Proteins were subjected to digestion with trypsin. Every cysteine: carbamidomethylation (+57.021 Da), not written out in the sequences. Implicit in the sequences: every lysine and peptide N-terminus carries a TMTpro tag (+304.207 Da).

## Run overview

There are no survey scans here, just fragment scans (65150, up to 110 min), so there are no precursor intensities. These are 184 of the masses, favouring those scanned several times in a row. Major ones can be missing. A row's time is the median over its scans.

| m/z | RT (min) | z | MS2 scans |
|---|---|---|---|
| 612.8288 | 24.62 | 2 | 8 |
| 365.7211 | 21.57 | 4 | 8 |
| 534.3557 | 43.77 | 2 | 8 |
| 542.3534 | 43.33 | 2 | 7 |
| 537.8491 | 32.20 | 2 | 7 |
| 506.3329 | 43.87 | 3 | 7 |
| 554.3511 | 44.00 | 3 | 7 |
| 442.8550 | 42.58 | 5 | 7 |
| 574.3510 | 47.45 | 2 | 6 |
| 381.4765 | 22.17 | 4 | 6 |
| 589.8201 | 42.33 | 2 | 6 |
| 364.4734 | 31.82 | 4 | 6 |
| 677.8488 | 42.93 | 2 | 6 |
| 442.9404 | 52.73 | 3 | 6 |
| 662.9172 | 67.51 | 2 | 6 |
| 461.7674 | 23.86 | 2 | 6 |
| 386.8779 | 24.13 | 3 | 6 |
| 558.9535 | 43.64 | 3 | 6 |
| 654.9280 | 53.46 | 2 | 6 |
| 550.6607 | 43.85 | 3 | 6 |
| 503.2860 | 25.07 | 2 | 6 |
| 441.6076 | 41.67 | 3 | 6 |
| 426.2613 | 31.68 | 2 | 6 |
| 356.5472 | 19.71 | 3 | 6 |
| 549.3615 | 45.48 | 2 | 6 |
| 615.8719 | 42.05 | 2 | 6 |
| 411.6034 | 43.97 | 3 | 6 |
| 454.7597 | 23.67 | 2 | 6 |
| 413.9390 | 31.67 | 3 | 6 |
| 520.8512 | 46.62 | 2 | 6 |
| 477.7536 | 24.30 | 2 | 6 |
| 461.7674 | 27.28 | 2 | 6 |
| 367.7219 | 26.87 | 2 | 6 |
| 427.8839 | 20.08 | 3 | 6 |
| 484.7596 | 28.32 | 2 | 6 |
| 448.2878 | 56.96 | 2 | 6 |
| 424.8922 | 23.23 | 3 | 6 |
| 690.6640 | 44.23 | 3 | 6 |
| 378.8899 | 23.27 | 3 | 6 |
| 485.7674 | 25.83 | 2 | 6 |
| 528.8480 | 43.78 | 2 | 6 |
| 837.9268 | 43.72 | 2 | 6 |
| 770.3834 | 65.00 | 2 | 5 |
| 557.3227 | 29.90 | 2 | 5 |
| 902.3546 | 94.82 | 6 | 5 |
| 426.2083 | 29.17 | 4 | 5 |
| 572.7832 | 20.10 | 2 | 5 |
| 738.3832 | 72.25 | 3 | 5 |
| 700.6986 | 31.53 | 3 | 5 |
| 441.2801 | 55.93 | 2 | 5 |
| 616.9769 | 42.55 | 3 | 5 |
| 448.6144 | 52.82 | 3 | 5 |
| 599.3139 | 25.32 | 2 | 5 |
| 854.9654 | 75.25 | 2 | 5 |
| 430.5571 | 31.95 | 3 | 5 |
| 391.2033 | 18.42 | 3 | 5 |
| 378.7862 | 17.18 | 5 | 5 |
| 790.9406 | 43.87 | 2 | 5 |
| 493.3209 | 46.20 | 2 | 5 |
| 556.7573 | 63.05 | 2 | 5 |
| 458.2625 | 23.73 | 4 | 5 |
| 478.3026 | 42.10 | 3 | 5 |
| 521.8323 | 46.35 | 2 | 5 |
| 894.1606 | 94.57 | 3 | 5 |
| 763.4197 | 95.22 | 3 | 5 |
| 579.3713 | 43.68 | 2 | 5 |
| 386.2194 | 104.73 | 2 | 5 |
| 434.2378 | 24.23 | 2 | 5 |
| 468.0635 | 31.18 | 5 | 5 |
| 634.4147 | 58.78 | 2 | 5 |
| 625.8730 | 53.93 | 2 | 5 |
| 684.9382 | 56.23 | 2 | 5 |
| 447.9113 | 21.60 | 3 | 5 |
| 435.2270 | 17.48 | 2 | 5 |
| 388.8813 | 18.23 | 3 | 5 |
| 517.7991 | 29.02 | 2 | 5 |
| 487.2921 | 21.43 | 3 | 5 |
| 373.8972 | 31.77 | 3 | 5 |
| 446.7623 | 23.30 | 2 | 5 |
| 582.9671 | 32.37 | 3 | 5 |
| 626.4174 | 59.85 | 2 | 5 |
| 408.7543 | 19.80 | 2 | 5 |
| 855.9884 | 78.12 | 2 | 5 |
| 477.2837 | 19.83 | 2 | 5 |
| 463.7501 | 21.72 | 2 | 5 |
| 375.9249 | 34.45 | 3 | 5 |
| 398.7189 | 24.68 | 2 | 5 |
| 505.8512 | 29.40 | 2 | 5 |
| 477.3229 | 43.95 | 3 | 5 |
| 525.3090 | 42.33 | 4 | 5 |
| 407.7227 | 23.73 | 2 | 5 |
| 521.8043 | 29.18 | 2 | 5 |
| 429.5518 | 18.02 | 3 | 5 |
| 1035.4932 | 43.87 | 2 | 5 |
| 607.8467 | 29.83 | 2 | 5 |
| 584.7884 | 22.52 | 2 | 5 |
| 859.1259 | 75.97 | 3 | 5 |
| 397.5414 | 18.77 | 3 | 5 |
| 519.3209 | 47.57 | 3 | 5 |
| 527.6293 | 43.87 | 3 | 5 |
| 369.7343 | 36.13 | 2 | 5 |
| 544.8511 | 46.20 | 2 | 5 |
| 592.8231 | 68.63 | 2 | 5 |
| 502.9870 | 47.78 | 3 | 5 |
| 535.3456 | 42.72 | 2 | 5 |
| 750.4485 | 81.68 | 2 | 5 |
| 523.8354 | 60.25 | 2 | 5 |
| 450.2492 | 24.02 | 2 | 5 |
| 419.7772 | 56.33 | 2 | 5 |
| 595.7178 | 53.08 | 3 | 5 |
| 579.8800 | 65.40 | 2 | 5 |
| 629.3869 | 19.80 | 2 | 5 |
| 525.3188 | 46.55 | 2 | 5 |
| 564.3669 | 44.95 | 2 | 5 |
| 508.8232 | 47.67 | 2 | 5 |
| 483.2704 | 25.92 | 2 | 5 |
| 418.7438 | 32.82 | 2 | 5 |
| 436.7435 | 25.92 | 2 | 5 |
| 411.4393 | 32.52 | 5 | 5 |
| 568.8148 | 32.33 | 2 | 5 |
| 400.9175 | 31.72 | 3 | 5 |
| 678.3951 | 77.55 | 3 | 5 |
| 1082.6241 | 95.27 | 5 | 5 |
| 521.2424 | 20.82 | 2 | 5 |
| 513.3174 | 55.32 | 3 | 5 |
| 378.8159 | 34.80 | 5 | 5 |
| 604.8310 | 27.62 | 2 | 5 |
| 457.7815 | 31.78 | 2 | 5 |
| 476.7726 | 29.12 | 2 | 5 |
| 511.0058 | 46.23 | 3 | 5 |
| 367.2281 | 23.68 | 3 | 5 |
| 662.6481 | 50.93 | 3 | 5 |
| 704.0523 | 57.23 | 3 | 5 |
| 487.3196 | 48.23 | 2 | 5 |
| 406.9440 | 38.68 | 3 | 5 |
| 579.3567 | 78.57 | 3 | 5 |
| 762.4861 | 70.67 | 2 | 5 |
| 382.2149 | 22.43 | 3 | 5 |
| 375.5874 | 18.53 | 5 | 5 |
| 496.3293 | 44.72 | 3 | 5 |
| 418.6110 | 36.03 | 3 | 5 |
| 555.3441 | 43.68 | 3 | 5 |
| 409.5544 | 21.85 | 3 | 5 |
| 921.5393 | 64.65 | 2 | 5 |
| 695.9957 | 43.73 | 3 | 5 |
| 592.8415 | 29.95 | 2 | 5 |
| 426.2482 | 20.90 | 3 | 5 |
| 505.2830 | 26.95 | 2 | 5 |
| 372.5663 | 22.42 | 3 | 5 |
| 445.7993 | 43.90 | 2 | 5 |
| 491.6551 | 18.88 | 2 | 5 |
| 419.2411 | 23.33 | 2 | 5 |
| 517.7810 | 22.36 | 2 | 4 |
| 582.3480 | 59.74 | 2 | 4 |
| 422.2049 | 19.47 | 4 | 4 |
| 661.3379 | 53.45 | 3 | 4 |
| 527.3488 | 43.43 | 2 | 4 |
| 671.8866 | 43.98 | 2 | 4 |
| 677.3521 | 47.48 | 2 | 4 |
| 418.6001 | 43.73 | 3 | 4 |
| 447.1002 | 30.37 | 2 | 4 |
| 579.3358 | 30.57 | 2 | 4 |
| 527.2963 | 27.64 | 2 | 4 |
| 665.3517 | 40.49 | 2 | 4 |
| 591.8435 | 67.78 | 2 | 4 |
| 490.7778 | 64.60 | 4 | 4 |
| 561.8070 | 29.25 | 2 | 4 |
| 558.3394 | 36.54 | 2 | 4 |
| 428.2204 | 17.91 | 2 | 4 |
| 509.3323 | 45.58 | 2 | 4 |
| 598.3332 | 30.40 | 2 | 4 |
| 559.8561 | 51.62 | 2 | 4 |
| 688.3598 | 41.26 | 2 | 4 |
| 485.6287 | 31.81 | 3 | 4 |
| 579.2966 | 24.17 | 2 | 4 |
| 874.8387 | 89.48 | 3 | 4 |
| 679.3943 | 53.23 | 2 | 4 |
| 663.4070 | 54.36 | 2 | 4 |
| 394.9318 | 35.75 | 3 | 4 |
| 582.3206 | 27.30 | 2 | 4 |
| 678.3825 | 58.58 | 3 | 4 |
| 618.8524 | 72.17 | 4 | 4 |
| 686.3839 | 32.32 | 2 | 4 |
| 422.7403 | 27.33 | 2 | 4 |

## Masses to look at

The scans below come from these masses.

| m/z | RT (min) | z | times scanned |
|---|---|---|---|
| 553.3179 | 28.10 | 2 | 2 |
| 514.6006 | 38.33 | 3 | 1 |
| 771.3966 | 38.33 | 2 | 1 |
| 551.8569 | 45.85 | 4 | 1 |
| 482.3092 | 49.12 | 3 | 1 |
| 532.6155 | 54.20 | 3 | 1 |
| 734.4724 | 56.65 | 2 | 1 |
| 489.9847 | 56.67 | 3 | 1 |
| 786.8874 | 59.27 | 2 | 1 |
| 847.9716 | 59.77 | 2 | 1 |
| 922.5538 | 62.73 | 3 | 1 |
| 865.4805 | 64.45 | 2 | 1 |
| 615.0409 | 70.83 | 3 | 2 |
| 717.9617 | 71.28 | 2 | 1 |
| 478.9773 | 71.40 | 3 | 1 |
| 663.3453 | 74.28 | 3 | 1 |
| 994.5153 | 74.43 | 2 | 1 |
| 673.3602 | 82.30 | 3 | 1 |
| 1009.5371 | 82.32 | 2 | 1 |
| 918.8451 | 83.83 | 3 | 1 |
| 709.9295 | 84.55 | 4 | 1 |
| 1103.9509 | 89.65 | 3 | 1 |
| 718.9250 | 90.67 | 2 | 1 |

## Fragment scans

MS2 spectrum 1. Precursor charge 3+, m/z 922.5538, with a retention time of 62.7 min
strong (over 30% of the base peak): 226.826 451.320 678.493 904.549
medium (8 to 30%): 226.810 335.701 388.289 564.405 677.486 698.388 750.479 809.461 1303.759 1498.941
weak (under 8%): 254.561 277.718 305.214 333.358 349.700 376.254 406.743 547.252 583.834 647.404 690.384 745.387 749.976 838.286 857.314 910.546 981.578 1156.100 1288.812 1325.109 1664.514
Peak assignments:
| m/z | ion |
|---|---|
| 451.320 | y1 +K |
| 1288.812 | y5 |
| 1498.941 | y7 +PL |
| 749.976 | y7++ |
| 376.254 | b1 +A |
| 698.388 | b4 +QGH |
| 349.700 | b4++ |
| 910.546 | b6 +IV |
| 981.578 | b7 +A |
| 583.834 | b9++ +GQ |
| 305.214 | cleaved tag |
| 750.479 | y7++ isotope |
Peptide call: AQGHIVAGQTPLYEIKK
Probability: 0.98

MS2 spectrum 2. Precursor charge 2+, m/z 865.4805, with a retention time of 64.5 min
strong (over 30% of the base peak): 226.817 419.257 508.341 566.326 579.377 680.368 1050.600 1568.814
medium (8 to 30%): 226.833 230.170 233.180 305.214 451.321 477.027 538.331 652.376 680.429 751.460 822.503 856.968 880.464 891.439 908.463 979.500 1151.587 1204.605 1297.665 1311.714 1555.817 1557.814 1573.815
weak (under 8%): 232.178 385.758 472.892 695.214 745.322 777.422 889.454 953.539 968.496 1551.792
Peak assignments:
| m/z | ion |
|---|---|
| 451.321 | y1 +K |
| 508.341 | y2 +G |
| 579.377 | y3 +A |
| 680.429 | y4 +T |
| 751.460 | y5 +A |
| 822.503 | y6 +A |
| 953.539 | y7 +M |
| 1050.600 | y8 +P |
| 1311.714 | y10 +FN |
| 419.257 | b1 +N |
| 566.326 | b2 +F |
| 680.368 | b3 +N |
| 777.422 | b4 +P |
| 908.463 | b5 +M |
| 979.500 | b6 +A |
| 1151.587 | b8 +AT |
| 891.439 | b5-NH3 |
| 1204.605 | b9-H2O |
| 538.331 | a2 |
| 652.376 | a3 |
| 880.464 | a5 |
| 856.968 | parent-NH3++ |
| 305.214 | cleaved tag |
Peptide call: NFNPMAATAGK
Probability: 0.99

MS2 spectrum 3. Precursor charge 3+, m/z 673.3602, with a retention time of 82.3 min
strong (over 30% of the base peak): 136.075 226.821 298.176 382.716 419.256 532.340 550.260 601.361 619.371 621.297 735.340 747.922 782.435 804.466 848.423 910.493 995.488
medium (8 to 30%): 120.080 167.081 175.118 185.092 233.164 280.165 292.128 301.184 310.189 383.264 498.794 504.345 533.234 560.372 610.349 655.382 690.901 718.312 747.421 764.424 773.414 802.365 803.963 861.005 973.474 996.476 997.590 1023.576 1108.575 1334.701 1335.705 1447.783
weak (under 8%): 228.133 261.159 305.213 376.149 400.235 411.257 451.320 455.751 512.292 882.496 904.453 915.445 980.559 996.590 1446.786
Peak assignments:
| m/z | ion |
|---|---|
| 175.118 | y1 +R |
| 550.260 | y4 +PYD |
| 621.297 | y5 +A |
| 735.340 | y6 +N |
| 848.423 | y7 +I |
| 995.488 | y8 +F |
| 1108.575 | y9 +L |
| 419.256 | b1 +N |
| 532.340 | b2 +I |
| 619.371 | b3 +S |
| 782.435 | b4 +Y |
| 910.493 | b5 +Q |
| 1023.576 | b6 +L |
| 533.234 | y4-NH3 |
| 718.312 | y6-NH3 |
| 601.361 | b3-H2O |
| 764.424 | b4-H2O |
| 504.345 | a2 |
| 882.496 | a5 |
| 228.133 | internal IN |
| 233.164 | internal LF-CO |
| 261.159 | internal LF |
| 292.128 | internal YQ |
| 376.149 | internal PYD |
| 120.080 | imm(F) |
| 136.075 | imm(Y) |
| 305.213 | cleaved tag |
Peptide call: NISYQLFINAPYDR
Probability: 0.99
Further peaks fit a co-eluting peptide: TGFYMSLIGTPDEQR [z=3] - b3 610.349, b4 773.414, y7 802.365, b5 904.453, y8 915.445

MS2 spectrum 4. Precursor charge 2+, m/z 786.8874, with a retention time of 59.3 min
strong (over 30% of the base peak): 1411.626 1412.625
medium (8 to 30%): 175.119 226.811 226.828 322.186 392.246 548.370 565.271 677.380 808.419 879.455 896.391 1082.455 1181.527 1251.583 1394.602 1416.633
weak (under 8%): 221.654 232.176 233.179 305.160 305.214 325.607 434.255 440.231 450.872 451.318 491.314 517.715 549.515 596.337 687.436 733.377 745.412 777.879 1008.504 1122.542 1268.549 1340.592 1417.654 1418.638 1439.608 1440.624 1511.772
Peak assignments:
| m/z | ion |
|---|---|
| 175.119 | y1 +R |
| 322.186 | y2 +F |
| 565.271 | y4 +NQ(+0.98) |
| 896.391 | y7 +MAE |
| 1082.455 | y9 +GE |
| 1181.527 | y10 +V |
| 392.246 | b1 +S |
| 491.314 | b2 +V |
| 677.380 | b4 +GE |
| 808.419 | b5 +M |
| 879.455 | b6 +A |
| 1008.504 | b7 +E |
| 1122.542 | b8 +N |
| 1251.583 | b9 +Q(+0.98) |
| 305.160 | y2-NH3 |
| 777.879 | parent-H2O++ |
| 305.214 | cleaved tag |
Peptide call: SVGEMAENQ(+0.98)FR
Probability: 0.98

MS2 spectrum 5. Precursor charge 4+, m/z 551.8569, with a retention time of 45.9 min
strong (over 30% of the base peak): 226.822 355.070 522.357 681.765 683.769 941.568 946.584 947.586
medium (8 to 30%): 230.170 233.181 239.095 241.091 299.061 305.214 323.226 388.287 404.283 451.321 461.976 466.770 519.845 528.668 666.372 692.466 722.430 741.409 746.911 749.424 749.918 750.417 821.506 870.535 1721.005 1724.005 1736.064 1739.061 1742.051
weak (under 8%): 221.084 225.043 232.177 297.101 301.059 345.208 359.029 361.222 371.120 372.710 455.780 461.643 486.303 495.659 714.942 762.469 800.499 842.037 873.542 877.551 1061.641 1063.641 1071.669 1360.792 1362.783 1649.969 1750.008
Peak assignments:
| m/z | ion |
|---|---|
| 451.321 | y1 +K |
| 522.357 | y2 +A |
| 692.466 | y4 +AV |
| 821.506 | y5 +E |
| 404.283 | b1 +V |
| 461.976 | b4+++ +KKD |
| 528.668 | b6+++ +EA |
| 842.037 | b7++ +V |
| 877.551 | b8++ +A |
| 305.214 | cleaved tag |
Peptide call: VKKDEAVAK
Probability: 0.70

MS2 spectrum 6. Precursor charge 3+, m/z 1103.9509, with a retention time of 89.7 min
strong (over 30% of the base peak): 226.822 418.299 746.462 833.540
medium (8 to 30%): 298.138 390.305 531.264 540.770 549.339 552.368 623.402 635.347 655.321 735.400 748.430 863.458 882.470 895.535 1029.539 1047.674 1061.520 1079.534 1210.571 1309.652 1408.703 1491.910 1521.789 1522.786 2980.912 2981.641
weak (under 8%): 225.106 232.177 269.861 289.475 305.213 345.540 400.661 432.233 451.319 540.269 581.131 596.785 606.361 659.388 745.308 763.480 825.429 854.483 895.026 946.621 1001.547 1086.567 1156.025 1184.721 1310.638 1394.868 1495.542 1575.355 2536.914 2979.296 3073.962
Peak assignments:
| m/z | ion |
|---|---|
| 451.319 | y1 +K |
| 552.368 | y2 +T |
| 623.402 | y3 +A |
| 833.540 | y5 +PL |
| 946.621 | y6 +L |
| 1047.674 | y7 +T |
| 1184.721 | y8 +H |
| 1394.868 | y10 +PL |
| 1491.910 | y11 +P |
| 746.462 | y11++ |
| 895.026 | y14++ +PEA |
| 635.347 | b3 +GSW |
| 748.430 | b4 +I |
| 863.458 | b5 +D |
| 1079.534 | b7 +ES |
| 1210.571 | b8 +M |
| 1309.652 | b9 +V |
| 1408.703 | b10 +V |
| 1521.789 | b11 +L |
| 1061.520 | b7-H2O |
| 298.138 | internal PEA |
| 659.388 | internal PPLHTL |
| 305.213 | cleaved tag |
| 895.535 | y14++ isotope |
| 1522.786 | b11 isotope |
Peptide call: GSWIDESMVVLPEAPPLHTLPLATK
Probability: 0.99

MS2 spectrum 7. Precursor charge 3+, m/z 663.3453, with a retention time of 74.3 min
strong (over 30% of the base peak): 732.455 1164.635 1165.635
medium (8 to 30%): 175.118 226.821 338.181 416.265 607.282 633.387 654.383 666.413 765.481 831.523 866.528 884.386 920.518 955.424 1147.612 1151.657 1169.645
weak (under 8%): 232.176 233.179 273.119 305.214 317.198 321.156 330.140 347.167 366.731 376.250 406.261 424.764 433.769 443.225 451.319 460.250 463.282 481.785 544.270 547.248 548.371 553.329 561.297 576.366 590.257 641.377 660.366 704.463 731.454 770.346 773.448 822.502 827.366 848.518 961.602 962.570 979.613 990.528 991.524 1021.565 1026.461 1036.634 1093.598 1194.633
Peak assignments:
| m/z | ion |
|---|---|
| 175.118 | y1 +R |
| 338.181 | y2 +Y |
| 607.282 | y5 +PGD |
| 770.346 | y6 +Y |
| 827.366 | y7 +G |
| 884.386 | y8 +G |
| 955.424 | y9 +A |
| 1026.461 | y10 +A |
| 376.250 | b1 +A |
| 463.282 | b2 +S |
| 576.366 | b3 +L |
| 633.387 | b4 +G |
| 732.455 | b5 +V |
| 831.523 | b6 +V |
| 962.570 | b7 +M |
| 321.156 | y2-NH3 |
| 590.257 | y5-NH3 |
| 548.371 | a3 |
| 704.463 | a5 |
| 305.214 | cleaved tag |
Peptide call: ASLGVVMAAGGYPGDYR
Probability: 0.99
Further peaks fit a co-eluting peptide: TFLVTIGDR [z=2] - y3 347.167, y4 460.250, b2 553.329, y5 561.297, y6 660.366, b3 666.413, b4 765.481, y7 773.448, b5 866.528, y8 920.518, b6 979.613, b7 1036.634, b8 1151.657

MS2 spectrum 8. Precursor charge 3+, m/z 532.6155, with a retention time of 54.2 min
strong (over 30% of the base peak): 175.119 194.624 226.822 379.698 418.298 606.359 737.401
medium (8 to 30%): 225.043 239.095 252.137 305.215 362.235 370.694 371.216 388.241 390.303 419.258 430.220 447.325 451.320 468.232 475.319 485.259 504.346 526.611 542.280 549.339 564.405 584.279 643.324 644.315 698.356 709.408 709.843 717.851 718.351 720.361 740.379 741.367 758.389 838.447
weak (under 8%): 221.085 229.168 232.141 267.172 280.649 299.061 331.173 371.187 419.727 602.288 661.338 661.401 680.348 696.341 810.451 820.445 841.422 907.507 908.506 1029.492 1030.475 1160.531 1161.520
Peak assignments:
| m/z | ion |
|---|---|
| 175.119 | y1 +R |
| 388.241 | y3 +GR |
| 194.624 | y3++ |
| 252.137 | y4++ +N(+0.98) |
| 280.649 | y5++ +G |
| 661.338 | y6 +T |
| 331.173 | y6++ |
| 758.389 | y7 +P |
| 379.698 | y7++ |
| 430.220 | y8++ +T |
| 418.298 | b1 +L |
| 549.339 | b2 +M |
| 606.359 | b3 +G |
| 737.401 | b4 +M |
| 838.447 | b5 +T |
| 371.216 | y3-NH3 |
| 485.259 | y4-H2O |
| 643.324 | y6-H2O |
| 644.315 | y6-NH3 |
| 740.379 | y7-H2O |
| 741.367 | y7-NH3 |
| 370.694 | y7-H2O++ |
| 371.187 | y7-NH3++ |
| 841.422 | y8-H2O |
| 1029.492 | y10-H2O |
| 1030.475 | y10-NH3 |
| 1160.531 | y11-H2O |
| 1161.520 | y11-NH3 |
| 820.445 | b5-H2O |
| 390.303 | a1 |
| 709.408 | a4 |
| 810.451 | a5 |
| 526.611 | parent-H2O+++ |
| 584.279 | internal PTGN(+0.98)GR |
| 305.215 | cleaved tag |
Peptide call: LMGMTPTGN(+0.98)GRR
Probability: 0.99

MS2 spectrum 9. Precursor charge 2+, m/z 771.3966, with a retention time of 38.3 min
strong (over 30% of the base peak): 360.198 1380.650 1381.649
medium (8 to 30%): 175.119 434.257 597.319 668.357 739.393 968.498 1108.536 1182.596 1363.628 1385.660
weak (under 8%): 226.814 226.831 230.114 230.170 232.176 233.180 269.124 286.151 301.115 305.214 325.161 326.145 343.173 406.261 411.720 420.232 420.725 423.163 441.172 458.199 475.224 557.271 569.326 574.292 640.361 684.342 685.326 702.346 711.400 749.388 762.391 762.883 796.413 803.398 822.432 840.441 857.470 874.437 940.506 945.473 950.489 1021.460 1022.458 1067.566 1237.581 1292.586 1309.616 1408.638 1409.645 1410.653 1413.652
Peak assignments:
| m/z | ion |
|---|---|
| 175.119 | y1 +R |
| 360.198 | y3 +GQ |
| 475.224 | y4 +D |
| 574.292 | y5 +V |
| 702.346 | y6 +Q |
| 803.398 | y7 +T |
| 874.437 | y8 +A |
| 945.473 | y9 +A |
| 1108.536 | y10 +Y |
| 434.257 | b1 +E |
| 597.319 | b2 +Y |
| 668.357 | b3 +A |
| 739.393 | b4 +A |
| 840.441 | b5 +T |
| 968.498 | b6 +Q |
| 1067.566 | b7 +V |
| 1182.596 | b8 +D |
| 286.151 | y2-NH3 |
| 343.173 | y3-NH3 |
| 458.199 | y4-NH3 |
| 557.271 | y5-NH3 |
| 684.342 | y6-H2O |
| 685.326 | y6-NH3 |
| 822.432 | b5-H2O |
| 950.489 | b6-H2O |
| 406.261 | a1 |
| 569.326 | a2 |
| 640.361 | a3 |
| 711.400 | a4 |
| 940.506 | a6 |
| 762.391 | parent-H2O++ |
| 762.883 | parent-NH3++ |
| 230.114 | internal TQ |
| 301.115 | internal DGQ |
| 305.214 | cleaved tag |
Peptide call: EYAATQVDGQR
Probability: 0.99

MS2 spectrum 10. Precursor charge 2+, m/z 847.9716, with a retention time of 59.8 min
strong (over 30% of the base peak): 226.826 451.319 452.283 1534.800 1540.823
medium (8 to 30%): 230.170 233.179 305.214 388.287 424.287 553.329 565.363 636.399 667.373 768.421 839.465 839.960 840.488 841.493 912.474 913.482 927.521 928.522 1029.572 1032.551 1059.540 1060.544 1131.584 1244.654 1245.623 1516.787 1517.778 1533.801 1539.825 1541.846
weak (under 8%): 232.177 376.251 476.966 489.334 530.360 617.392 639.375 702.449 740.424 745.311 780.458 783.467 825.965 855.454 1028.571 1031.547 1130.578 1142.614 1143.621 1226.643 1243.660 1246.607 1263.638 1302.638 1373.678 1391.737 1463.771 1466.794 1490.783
Peak assignments:
| m/z | ion |
|---|---|
| 451.319 | y1 +K |
| 565.363 | y2 +N |
| 636.399 | y3 +A |
| 783.467 | y4 +F |
| 840.488 | y5 +G |
| 927.521 | y6 +S |
| 1028.571 | y7 +T |
| 1142.614 | y8 +N |
| 1243.660 | y9 +T |
| 452.283 | b1 +F |
| 553.329 | b2 +T |
| 667.373 | b3 +N |
| 768.421 | b4 +T |
| 855.454 | b5 +S |
| 912.474 | b6 +G |
| 1059.540 | b7 +F |
| 1130.578 | b8 +A |
| 1226.643 | y9-NH3 |
| 424.287 | a1 |
| 639.375 | a3 |
| 740.424 | a4 |
| 1031.547 | a7 |
| 839.465 | parent-NH3++ |
| 305.214 | cleaved tag |
| 839.960 | parent-NH3++ isotope |
| 1029.572 | y7 isotope |
Peptide call: FTNTSGFANK
Probability: 0.99

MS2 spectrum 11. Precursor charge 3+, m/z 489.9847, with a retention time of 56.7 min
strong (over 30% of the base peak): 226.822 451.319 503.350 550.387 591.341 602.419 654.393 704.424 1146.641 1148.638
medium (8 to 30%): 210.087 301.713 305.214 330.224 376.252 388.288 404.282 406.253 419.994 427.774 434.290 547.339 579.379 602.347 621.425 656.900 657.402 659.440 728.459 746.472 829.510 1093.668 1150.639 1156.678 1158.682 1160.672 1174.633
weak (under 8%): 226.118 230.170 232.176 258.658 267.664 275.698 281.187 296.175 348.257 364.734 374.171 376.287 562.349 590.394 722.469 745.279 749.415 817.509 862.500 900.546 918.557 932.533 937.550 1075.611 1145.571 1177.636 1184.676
Peak assignments:
| m/z | ion |
|---|---|
| 451.319 | y1 +K |
| 550.387 | y2 +V |
| 275.698 | y2++ |
| 621.425 | y3 +A |
| 722.469 | y4 +T |
| 404.282 | b1 +V |
| 503.350 | b2 +V |
| 602.419 | b3 +V |
| 659.440 | b4 +G |
| 746.472 | b5 +S |
| 918.557 | b7 +TA |
| 434.290 | y1-NH3 |
| 728.459 | b5-H2O |
| 829.510 | b6-H2O |
| 900.546 | b7-H2O |
| 376.287 | a1 |
| 305.214 | cleaved tag |
Peptide call: VVVGSTAVK
Probability: 0.99

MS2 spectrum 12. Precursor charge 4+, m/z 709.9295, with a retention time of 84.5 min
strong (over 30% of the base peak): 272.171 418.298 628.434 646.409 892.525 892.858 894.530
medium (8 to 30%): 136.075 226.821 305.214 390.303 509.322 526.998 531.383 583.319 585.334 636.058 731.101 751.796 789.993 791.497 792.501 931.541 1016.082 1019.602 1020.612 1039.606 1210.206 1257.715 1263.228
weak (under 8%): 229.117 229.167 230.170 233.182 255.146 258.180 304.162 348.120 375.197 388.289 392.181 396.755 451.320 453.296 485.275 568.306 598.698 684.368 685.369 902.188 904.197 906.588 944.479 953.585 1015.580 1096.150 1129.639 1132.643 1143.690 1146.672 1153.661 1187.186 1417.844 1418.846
Peak assignments:
| m/z | ion |
|---|---|
| 304.162 | y2 +ER |
| 375.197 | y3 +A |
| 585.334 | y5 +PL |
| 509.322 | y6++ +K |
| 1146.672 | y7 +E |
| 789.993 | y8++ +K |
| 526.998 | y8+++ |
| 953.585 | y11++ +LVD |
| 636.058 | y11+++ |
| 1039.606 | y13++ +GD |
| 1096.150 | y14++ +L |
| 731.101 | y14+++ |
| 1153.661 | y15++ +D |
| 1210.206 | y16++ +L |
| 418.298 | b1 +I |
| 531.383 | b2 +L |
| 646.409 | b3 +D |
| 931.541 | b6 +LGD |
| 1143.690 | b8 +LV |
| 568.306 | y5-NH3 |
| 390.303 | a1 |
| 1418.846 | parent++ |
| 305.214 | cleaved tag |
Peptide call: ILDLGDLVDKEKPLAER
Probability: 0.65
Not ruled out: ILDIGDLVDKEKPLAER, 0.35

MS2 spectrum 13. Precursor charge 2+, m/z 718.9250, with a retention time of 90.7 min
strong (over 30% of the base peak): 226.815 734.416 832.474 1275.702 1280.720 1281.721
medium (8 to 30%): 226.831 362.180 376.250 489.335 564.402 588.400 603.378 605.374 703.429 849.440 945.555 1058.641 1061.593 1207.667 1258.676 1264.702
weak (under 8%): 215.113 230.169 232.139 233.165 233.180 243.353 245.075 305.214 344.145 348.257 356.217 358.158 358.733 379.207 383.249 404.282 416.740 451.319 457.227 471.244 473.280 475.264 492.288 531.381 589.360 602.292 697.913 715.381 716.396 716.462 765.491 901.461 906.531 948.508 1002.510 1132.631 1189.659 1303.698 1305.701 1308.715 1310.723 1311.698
Peak assignments:
| m/z | ion |
|---|---|
| 232.139 | y2 +GR |
| 379.207 | y3 +F |
| 492.288 | y4 +L |
| 605.374 | y5 +L |
| 734.416 | y6 +E |
| 849.440 | y7 +D |
| 948.508 | y8 +V |
| 1061.593 | y9 +L |
| 376.250 | b1 +A |
| 489.335 | b2 +L |
| 588.400 | b3 +V |
| 703.429 | b4 +D |
| 832.474 | b5 +E |
| 945.555 | b6 +L |
| 1058.641 | b7 +L |
| 215.113 | y2-NH3 |
| 362.180 | y3-NH3 |
| 475.264 | y4-NH3 |
| 348.257 | a1 |
| 245.075 | internal DE |
| 344.145 | internal VDE |
| 356.217 | internal ELL |
| 358.158 | internal DEL |
| 457.227 | internal LVDE |
| 471.244 | internal DELL |
| 305.214 | cleaved tag |
Peptide call: ALVDELLFGR
Probability: 0.99

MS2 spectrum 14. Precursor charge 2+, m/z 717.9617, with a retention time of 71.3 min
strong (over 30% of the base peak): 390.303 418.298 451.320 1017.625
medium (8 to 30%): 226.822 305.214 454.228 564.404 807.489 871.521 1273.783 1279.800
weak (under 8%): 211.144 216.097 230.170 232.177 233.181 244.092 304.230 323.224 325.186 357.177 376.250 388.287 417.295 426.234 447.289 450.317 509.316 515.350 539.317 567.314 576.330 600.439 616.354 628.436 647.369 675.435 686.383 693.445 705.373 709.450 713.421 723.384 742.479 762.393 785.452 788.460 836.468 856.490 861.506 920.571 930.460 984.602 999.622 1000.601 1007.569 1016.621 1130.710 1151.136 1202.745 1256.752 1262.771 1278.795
Peak assignments:
| m/z | ion |
|---|---|
| 451.320 | y1 +K |
| 564.404 | y2 +I |
| 693.445 | y3 +E |
| 807.489 | y4 +N |
| 920.571 | y5 +L |
| 1017.625 | y6 +P |
| 509.316 | y6++ |
| 418.298 | b1 +I |
| 515.350 | b2 +P |
| 628.436 | b3 +L |
| 742.479 | b4 +N |
| 871.521 | b5 +E |
| 984.602 | b6 +I |
| 675.435 | y3-H2O |
| 999.622 | y6-H2O |
| 1000.601 | y6-NH3 |
| 390.303 | a1 |
| 600.439 | a3 |
| 709.450 | parent-NH3++ |
| 211.144 | internal PL |
| 216.097 | internal NE-CO |
| 244.092 | internal NE |
| 325.186 | internal PLN |
| 357.177 | internal LNE |
| 454.228 | internal PLNE |
| 567.314 | internal PLNEI |
| 305.214 | cleaved tag |
Peptide call: IPLNEIK
Probability: 0.50
Not ruled out: LPLNELK, 0.50

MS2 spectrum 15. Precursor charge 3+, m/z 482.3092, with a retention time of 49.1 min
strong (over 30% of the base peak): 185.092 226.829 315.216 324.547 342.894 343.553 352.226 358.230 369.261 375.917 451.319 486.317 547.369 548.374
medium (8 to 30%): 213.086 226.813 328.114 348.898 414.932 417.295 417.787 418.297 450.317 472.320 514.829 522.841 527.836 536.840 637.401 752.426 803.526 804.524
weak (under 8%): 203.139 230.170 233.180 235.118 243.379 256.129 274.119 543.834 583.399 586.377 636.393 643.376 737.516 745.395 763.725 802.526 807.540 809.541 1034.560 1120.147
Peak assignments:
| m/z | ion |
|---|---|
| 203.139 | y2 +AL |
| 737.516 | b1 +K |
| 369.261 | b1++ |
| 417.787 | b2++ +P |
| 486.317 | b3++ +H |
| 536.840 | b4++ +T |
| 586.377 | b5++ +V |
| 527.836 | b4-H2O++ |
Peptide call: KPHTVAAL
Probability: 0.98

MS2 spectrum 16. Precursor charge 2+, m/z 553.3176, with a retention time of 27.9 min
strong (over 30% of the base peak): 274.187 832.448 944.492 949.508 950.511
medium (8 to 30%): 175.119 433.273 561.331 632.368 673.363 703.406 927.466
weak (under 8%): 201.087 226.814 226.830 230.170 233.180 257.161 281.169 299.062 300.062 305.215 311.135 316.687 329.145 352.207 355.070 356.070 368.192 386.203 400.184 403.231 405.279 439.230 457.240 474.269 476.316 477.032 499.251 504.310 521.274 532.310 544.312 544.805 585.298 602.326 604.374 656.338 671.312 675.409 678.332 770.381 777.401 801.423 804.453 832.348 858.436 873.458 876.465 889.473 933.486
Peak assignments:
| m/z | ion |
|---|---|
| 175.119 | y1 +R |
| 274.187 | y2 +V |
| 403.231 | y3 +E |
| 474.269 | y4 +A |
| 602.326 | y6 +GA |
| 673.363 | y7 +A |
| 433.273 | b1 +Q |
| 504.310 | b2 +A |
| 561.331 | b3 +G |
| 632.368 | b4 +A |
| 703.406 | b5 +A |
| 832.448 | b6 +E |
| 257.161 | y2-NH3 |
| 386.203 | y3-NH3 |
| 457.240 | y4-NH3 |
| 585.298 | y6-NH3 |
| 656.338 | y7-NH3 |
| 405.279 | a1 |
| 476.316 | a2 |
| 604.374 | a4 |
| 675.409 | a5 |
| 804.453 | a6 |
| 544.312 | parent-H2O++ |
| 544.805 | parent-NH3++ |
| 201.087 | internal AE |
| 329.145 | internal GAAE |
| 305.215 | cleaved tag |
Peptide call: QAGAAEVR
Probability: 0.99

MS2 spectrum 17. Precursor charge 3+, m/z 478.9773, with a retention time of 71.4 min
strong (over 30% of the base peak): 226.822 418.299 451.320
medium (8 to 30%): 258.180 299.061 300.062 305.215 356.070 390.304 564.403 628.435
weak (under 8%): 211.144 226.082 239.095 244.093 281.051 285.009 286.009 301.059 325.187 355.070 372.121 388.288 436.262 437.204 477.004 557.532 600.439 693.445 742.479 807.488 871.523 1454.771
Peak assignments:
| m/z | ion |
|---|---|
| 451.320 | y1 +K |
| 564.403 | y2 +I |
| 693.445 | y3 +E |
| 807.488 | y4 +N |
| 418.299 | b1 +I |
| 628.435 | b3 +PL |
| 742.479 | b4 +N |
| 871.523 | b5 +E |
| 390.304 | a1 |
| 600.439 | a3 |
| 211.144 | internal PL |
| 226.082 | internal NE-H2O |
| 244.093 | internal NE |
| 325.187 | internal PLN |
| 305.215 | cleaved tag |
Peptide call: IPLNEIK
Probability: 0.50
Not ruled out: LPLNELK, 0.50

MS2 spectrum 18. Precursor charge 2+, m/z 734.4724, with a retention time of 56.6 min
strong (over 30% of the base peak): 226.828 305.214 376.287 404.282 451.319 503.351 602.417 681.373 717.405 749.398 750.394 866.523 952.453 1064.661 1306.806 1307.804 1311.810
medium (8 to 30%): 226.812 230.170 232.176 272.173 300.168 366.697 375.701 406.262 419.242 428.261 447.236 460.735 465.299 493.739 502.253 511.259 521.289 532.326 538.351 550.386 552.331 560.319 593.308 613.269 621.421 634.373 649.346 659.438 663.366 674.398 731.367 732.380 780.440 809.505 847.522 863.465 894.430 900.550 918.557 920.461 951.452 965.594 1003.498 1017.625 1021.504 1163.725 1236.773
The same neutral mass as scan 11, at another charge and at about the same time. Recurring here: that scan's b1, b2, b3, b4, b7, y1, y2 and y3.
Peak assignments:
| m/z | ion |
|---|---|
| 451.319 | y1 +K |
| 550.386 | y2 +V |
| 621.421 | y3 +A |
| 809.505 | y5 +ST |
| 866.523 | y6 +G |
| 965.594 | y7 +V |
| 1064.661 | y8 +V |
| 404.282 | b1 +V |
| 503.351 | b2 +V |
| 602.417 | b3 +V |
| 659.438 | b4 +G |
| 847.522 | b6 +ST |
| 918.557 | b7 +A |
| 1017.625 | b8 +V |
| 900.550 | b7-H2O |
| 376.287 | a1 |
| 305.214 | cleaved tag |
Peptide call: VVVGSTAVK
Probability: 0.99
Further peaks fit a co-eluting peptide: TENTIETGVGYSTDVGPR [z=3] - y2 272.173, y4 428.261, b3 649.346, y7 731.367, b4 750.394, y8 894.430, y9 951.452

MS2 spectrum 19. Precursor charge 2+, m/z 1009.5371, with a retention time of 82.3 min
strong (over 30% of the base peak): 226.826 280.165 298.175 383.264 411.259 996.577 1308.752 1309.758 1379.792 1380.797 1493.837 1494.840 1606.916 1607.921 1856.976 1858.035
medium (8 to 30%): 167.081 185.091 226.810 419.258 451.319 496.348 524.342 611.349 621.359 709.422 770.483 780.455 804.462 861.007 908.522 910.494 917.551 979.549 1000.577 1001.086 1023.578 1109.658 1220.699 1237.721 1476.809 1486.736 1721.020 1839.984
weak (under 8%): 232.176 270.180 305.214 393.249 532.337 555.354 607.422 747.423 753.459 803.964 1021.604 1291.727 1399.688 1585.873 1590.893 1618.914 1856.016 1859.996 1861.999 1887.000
The same neutral mass as scan 3, at another charge and at about the same time. Recurring here: that scan's b1, b2, b5 and b6.
Peak assignments:
| m/z | ion |
|---|---|
| 1399.688 | y11 |
| 1486.736 | y12 +S |
| 419.258 | b1 +N |
| 532.337 | b2 +I |
| 910.494 | b5 +SYQ |
| 1023.578 | b6 +L |
| 305.214 | cleaved tag |
Peptide call: NISYQLFINAPYDR
Probability: 0.90

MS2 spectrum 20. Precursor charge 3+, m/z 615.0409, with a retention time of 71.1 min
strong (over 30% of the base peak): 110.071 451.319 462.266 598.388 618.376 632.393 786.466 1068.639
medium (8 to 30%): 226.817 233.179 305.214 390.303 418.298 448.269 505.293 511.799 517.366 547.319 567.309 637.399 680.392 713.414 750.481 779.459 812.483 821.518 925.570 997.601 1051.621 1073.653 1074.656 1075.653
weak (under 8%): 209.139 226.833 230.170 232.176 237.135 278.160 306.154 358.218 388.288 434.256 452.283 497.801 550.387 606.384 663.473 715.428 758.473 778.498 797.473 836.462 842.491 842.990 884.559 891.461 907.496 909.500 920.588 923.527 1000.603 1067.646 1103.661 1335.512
Peak assignments:
| m/z | ion |
|---|---|
| 451.319 | y1 +K |
| 637.399 | y2 +W |
| 750.481 | y3 +I |
| 821.518 | y4 +A |
| 920.588 | y5 +V |
| 434.256 | b1 +E |
| 505.293 | b2 +A |
| 618.376 | b3 +L |
| 715.428 | b4 +P |
| 786.466 | b5 +A |
| 923.527 | b6 +H |
| 462.266 | b6++ |
| 511.799 | b7++ +V |
| 547.319 | b8++ +A |
| 452.283 | y5-NH3++ |
| 758.473 | a5 |
| 306.154 | internal PAH |
| 110.071 | imm(H) |
| 305.214 | cleaved tag |
Peptide call: EALPAHVAIWK
Probability: 0.99

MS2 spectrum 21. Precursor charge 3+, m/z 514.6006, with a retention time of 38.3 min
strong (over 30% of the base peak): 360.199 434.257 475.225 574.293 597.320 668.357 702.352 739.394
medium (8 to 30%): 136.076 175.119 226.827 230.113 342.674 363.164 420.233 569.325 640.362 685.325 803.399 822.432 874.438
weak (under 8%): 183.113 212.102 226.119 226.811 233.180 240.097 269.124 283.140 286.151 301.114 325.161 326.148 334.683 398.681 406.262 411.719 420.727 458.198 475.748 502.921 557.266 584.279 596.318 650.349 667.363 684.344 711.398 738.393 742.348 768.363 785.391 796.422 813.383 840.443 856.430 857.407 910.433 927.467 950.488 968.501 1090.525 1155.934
The same neutral mass as scan 9, at another charge and at about the same time. Recurring here: scan 9's b6, y1, y3, y4, y5, y6, y7 and y8.
Peak assignments:
| m/z | ion |
|---|---|
| 175.119 | y1 +R |
| 360.199 | y3 +GQ |
| 475.225 | y4 +D |
| 574.293 | y5 +V |
| 702.352 | y6 +Q |
| 803.399 | y7 +T |
| 874.438 | y8 +A |
| 434.257 | b1 +E |
| 597.320 | b2 +Y |
| 668.357 | b3 +A |
| 739.394 | b4 +A |
| 840.443 | b5 +T |
| 968.501 | b6 +Q |
| 286.151 | y2-NH3 |
| 458.198 | y4-NH3 |
| 557.266 | y5-NH3 |
| 684.344 | y6-H2O |
| 685.325 | y6-NH3 |
| 342.674 | y6-H2O++ |
| 785.391 | y7-H2O |
| 856.430 | y8-H2O |
| 857.407 | y8-NH3 |
| 927.467 | y9-H2O |
| 1090.525 | y10-H2O |
| 650.349 | b3-H2O |
| 822.432 | b5-H2O |
| 950.488 | b6-H2O |
| 406.262 | a1 |
| 569.325 | a2 |
| 640.362 | a3 |
| 711.398 | a4 |
| 212.102 | internal TQ-H2O |
| 230.113 | internal TQ |
| 301.114 | internal DGQ |
| 136.076 | imm(Y) |
Peptide call: EYAATQVDGQR
Probability: 0.99

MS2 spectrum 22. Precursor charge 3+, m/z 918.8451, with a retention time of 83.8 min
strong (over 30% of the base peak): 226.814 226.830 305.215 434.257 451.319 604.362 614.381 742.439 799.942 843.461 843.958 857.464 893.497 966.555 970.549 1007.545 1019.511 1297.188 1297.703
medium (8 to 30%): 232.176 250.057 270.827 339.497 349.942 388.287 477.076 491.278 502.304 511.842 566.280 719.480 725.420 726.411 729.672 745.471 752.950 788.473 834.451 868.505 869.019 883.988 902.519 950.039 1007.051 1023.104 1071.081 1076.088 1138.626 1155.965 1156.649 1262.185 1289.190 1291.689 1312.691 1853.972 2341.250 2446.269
Peak assignments:
| m/z | ion |
|---|---|
| 451.319 | y1 +K |
| 614.381 | y2 +Y |
| 742.439 | y3 +Q |
| 857.464 | y4 +D |
| 970.549 | y5 +I |
| 1156.649 | y7 +SV |
| 868.505 | y9++ +KF |
| 1076.088 | y12++ +NWD |
| 434.257 | b1 +E |
| 491.278 | b2 +G |
| 604.362 | b3 +I |
| 1019.511 | b6 +NWD |
| 726.411 | b7++ +K |
| 799.942 | b8++ +F |
| 843.461 | b9++ +S |
| 1007.051 | b12++ +VID |
| 1071.081 | b13++ +Q |
| 725.420 | y3-NH3 |
| 1138.626 | y7-H2O |
| 834.451 | b9-H2O++ |
| 883.988 | b10-H2O++ |
| 305.215 | cleaved tag |
| 843.958 | b9++ isotope |
Peptide call: EGINWDKFSVIDQYK
Probability: 0.99

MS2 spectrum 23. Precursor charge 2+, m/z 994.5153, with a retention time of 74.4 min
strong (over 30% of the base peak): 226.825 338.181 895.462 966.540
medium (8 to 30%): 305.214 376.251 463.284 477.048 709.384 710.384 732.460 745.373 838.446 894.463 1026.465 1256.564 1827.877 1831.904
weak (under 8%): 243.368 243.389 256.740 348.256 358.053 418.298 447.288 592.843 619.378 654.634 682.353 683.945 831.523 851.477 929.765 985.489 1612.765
The same neutral mass as scan 7, in a different charge state and at about the same time. Recurring here: scan 7's b1, b2, b5, b6, y2 and y10.
Peak assignments:
| m/z | ion |
|---|---|
| 338.181 | y2 +YR |
| 1026.465 | y10 |
| 1256.564 | y12 +VM |
| 1612.765 | y16 |
| 376.251 | b1 +A |
| 463.284 | b2 +S |
| 732.460 | b5 +LGV |
| 831.523 | b6 +V |
| 348.256 | a1 |
| 305.214 | cleaved tag |
Peptide call: ASLGVVMAAGGYPGDYR
Probability: 0.90

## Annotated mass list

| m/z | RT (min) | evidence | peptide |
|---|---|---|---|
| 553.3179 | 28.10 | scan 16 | QAGAAEVR |
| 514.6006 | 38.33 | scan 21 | EYAATQVDGQR |
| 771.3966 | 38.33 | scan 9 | EYAATQVDGQR |
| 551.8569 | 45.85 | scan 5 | VKKDEAVAK (uncertain) |
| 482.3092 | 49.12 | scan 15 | KPHTVAAL |
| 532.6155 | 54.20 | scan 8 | LMGMTPTGN(+0.98)GRR |
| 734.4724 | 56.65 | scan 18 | VVVGSTAVK |
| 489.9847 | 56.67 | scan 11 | VVVGSTAVK |
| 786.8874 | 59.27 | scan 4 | SVGEMAENQ(+0.98)FR |
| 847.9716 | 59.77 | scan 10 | FTNTSGFANK |
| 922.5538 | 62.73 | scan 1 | AQGHIVAGQTPLYEIKK |
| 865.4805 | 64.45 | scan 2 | NFNPMAATAGK |
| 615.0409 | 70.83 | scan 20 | EALPAHVAIWK |
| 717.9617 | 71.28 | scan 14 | IPLNEIK (I or L uncertain) |
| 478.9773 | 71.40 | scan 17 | IPLNEIK (I or L uncertain) |
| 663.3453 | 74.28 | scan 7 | ASLGVVMAAGGYPGDYR |
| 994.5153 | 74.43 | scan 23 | ASLGVVMAAGGYPGDYR |
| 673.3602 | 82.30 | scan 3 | NISYQLFINAPYDR |
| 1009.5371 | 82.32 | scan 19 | NISYQLFINAPYDR |
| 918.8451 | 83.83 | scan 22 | EGINWDKFSVIDQYK |
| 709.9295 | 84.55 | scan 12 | ILDLGDLVDKEKPLAER (I or L uncertain) |
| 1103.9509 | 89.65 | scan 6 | GSWIDESMVVLPEAPPLHTLPLATK |
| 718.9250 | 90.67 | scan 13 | ALVDELLFGR |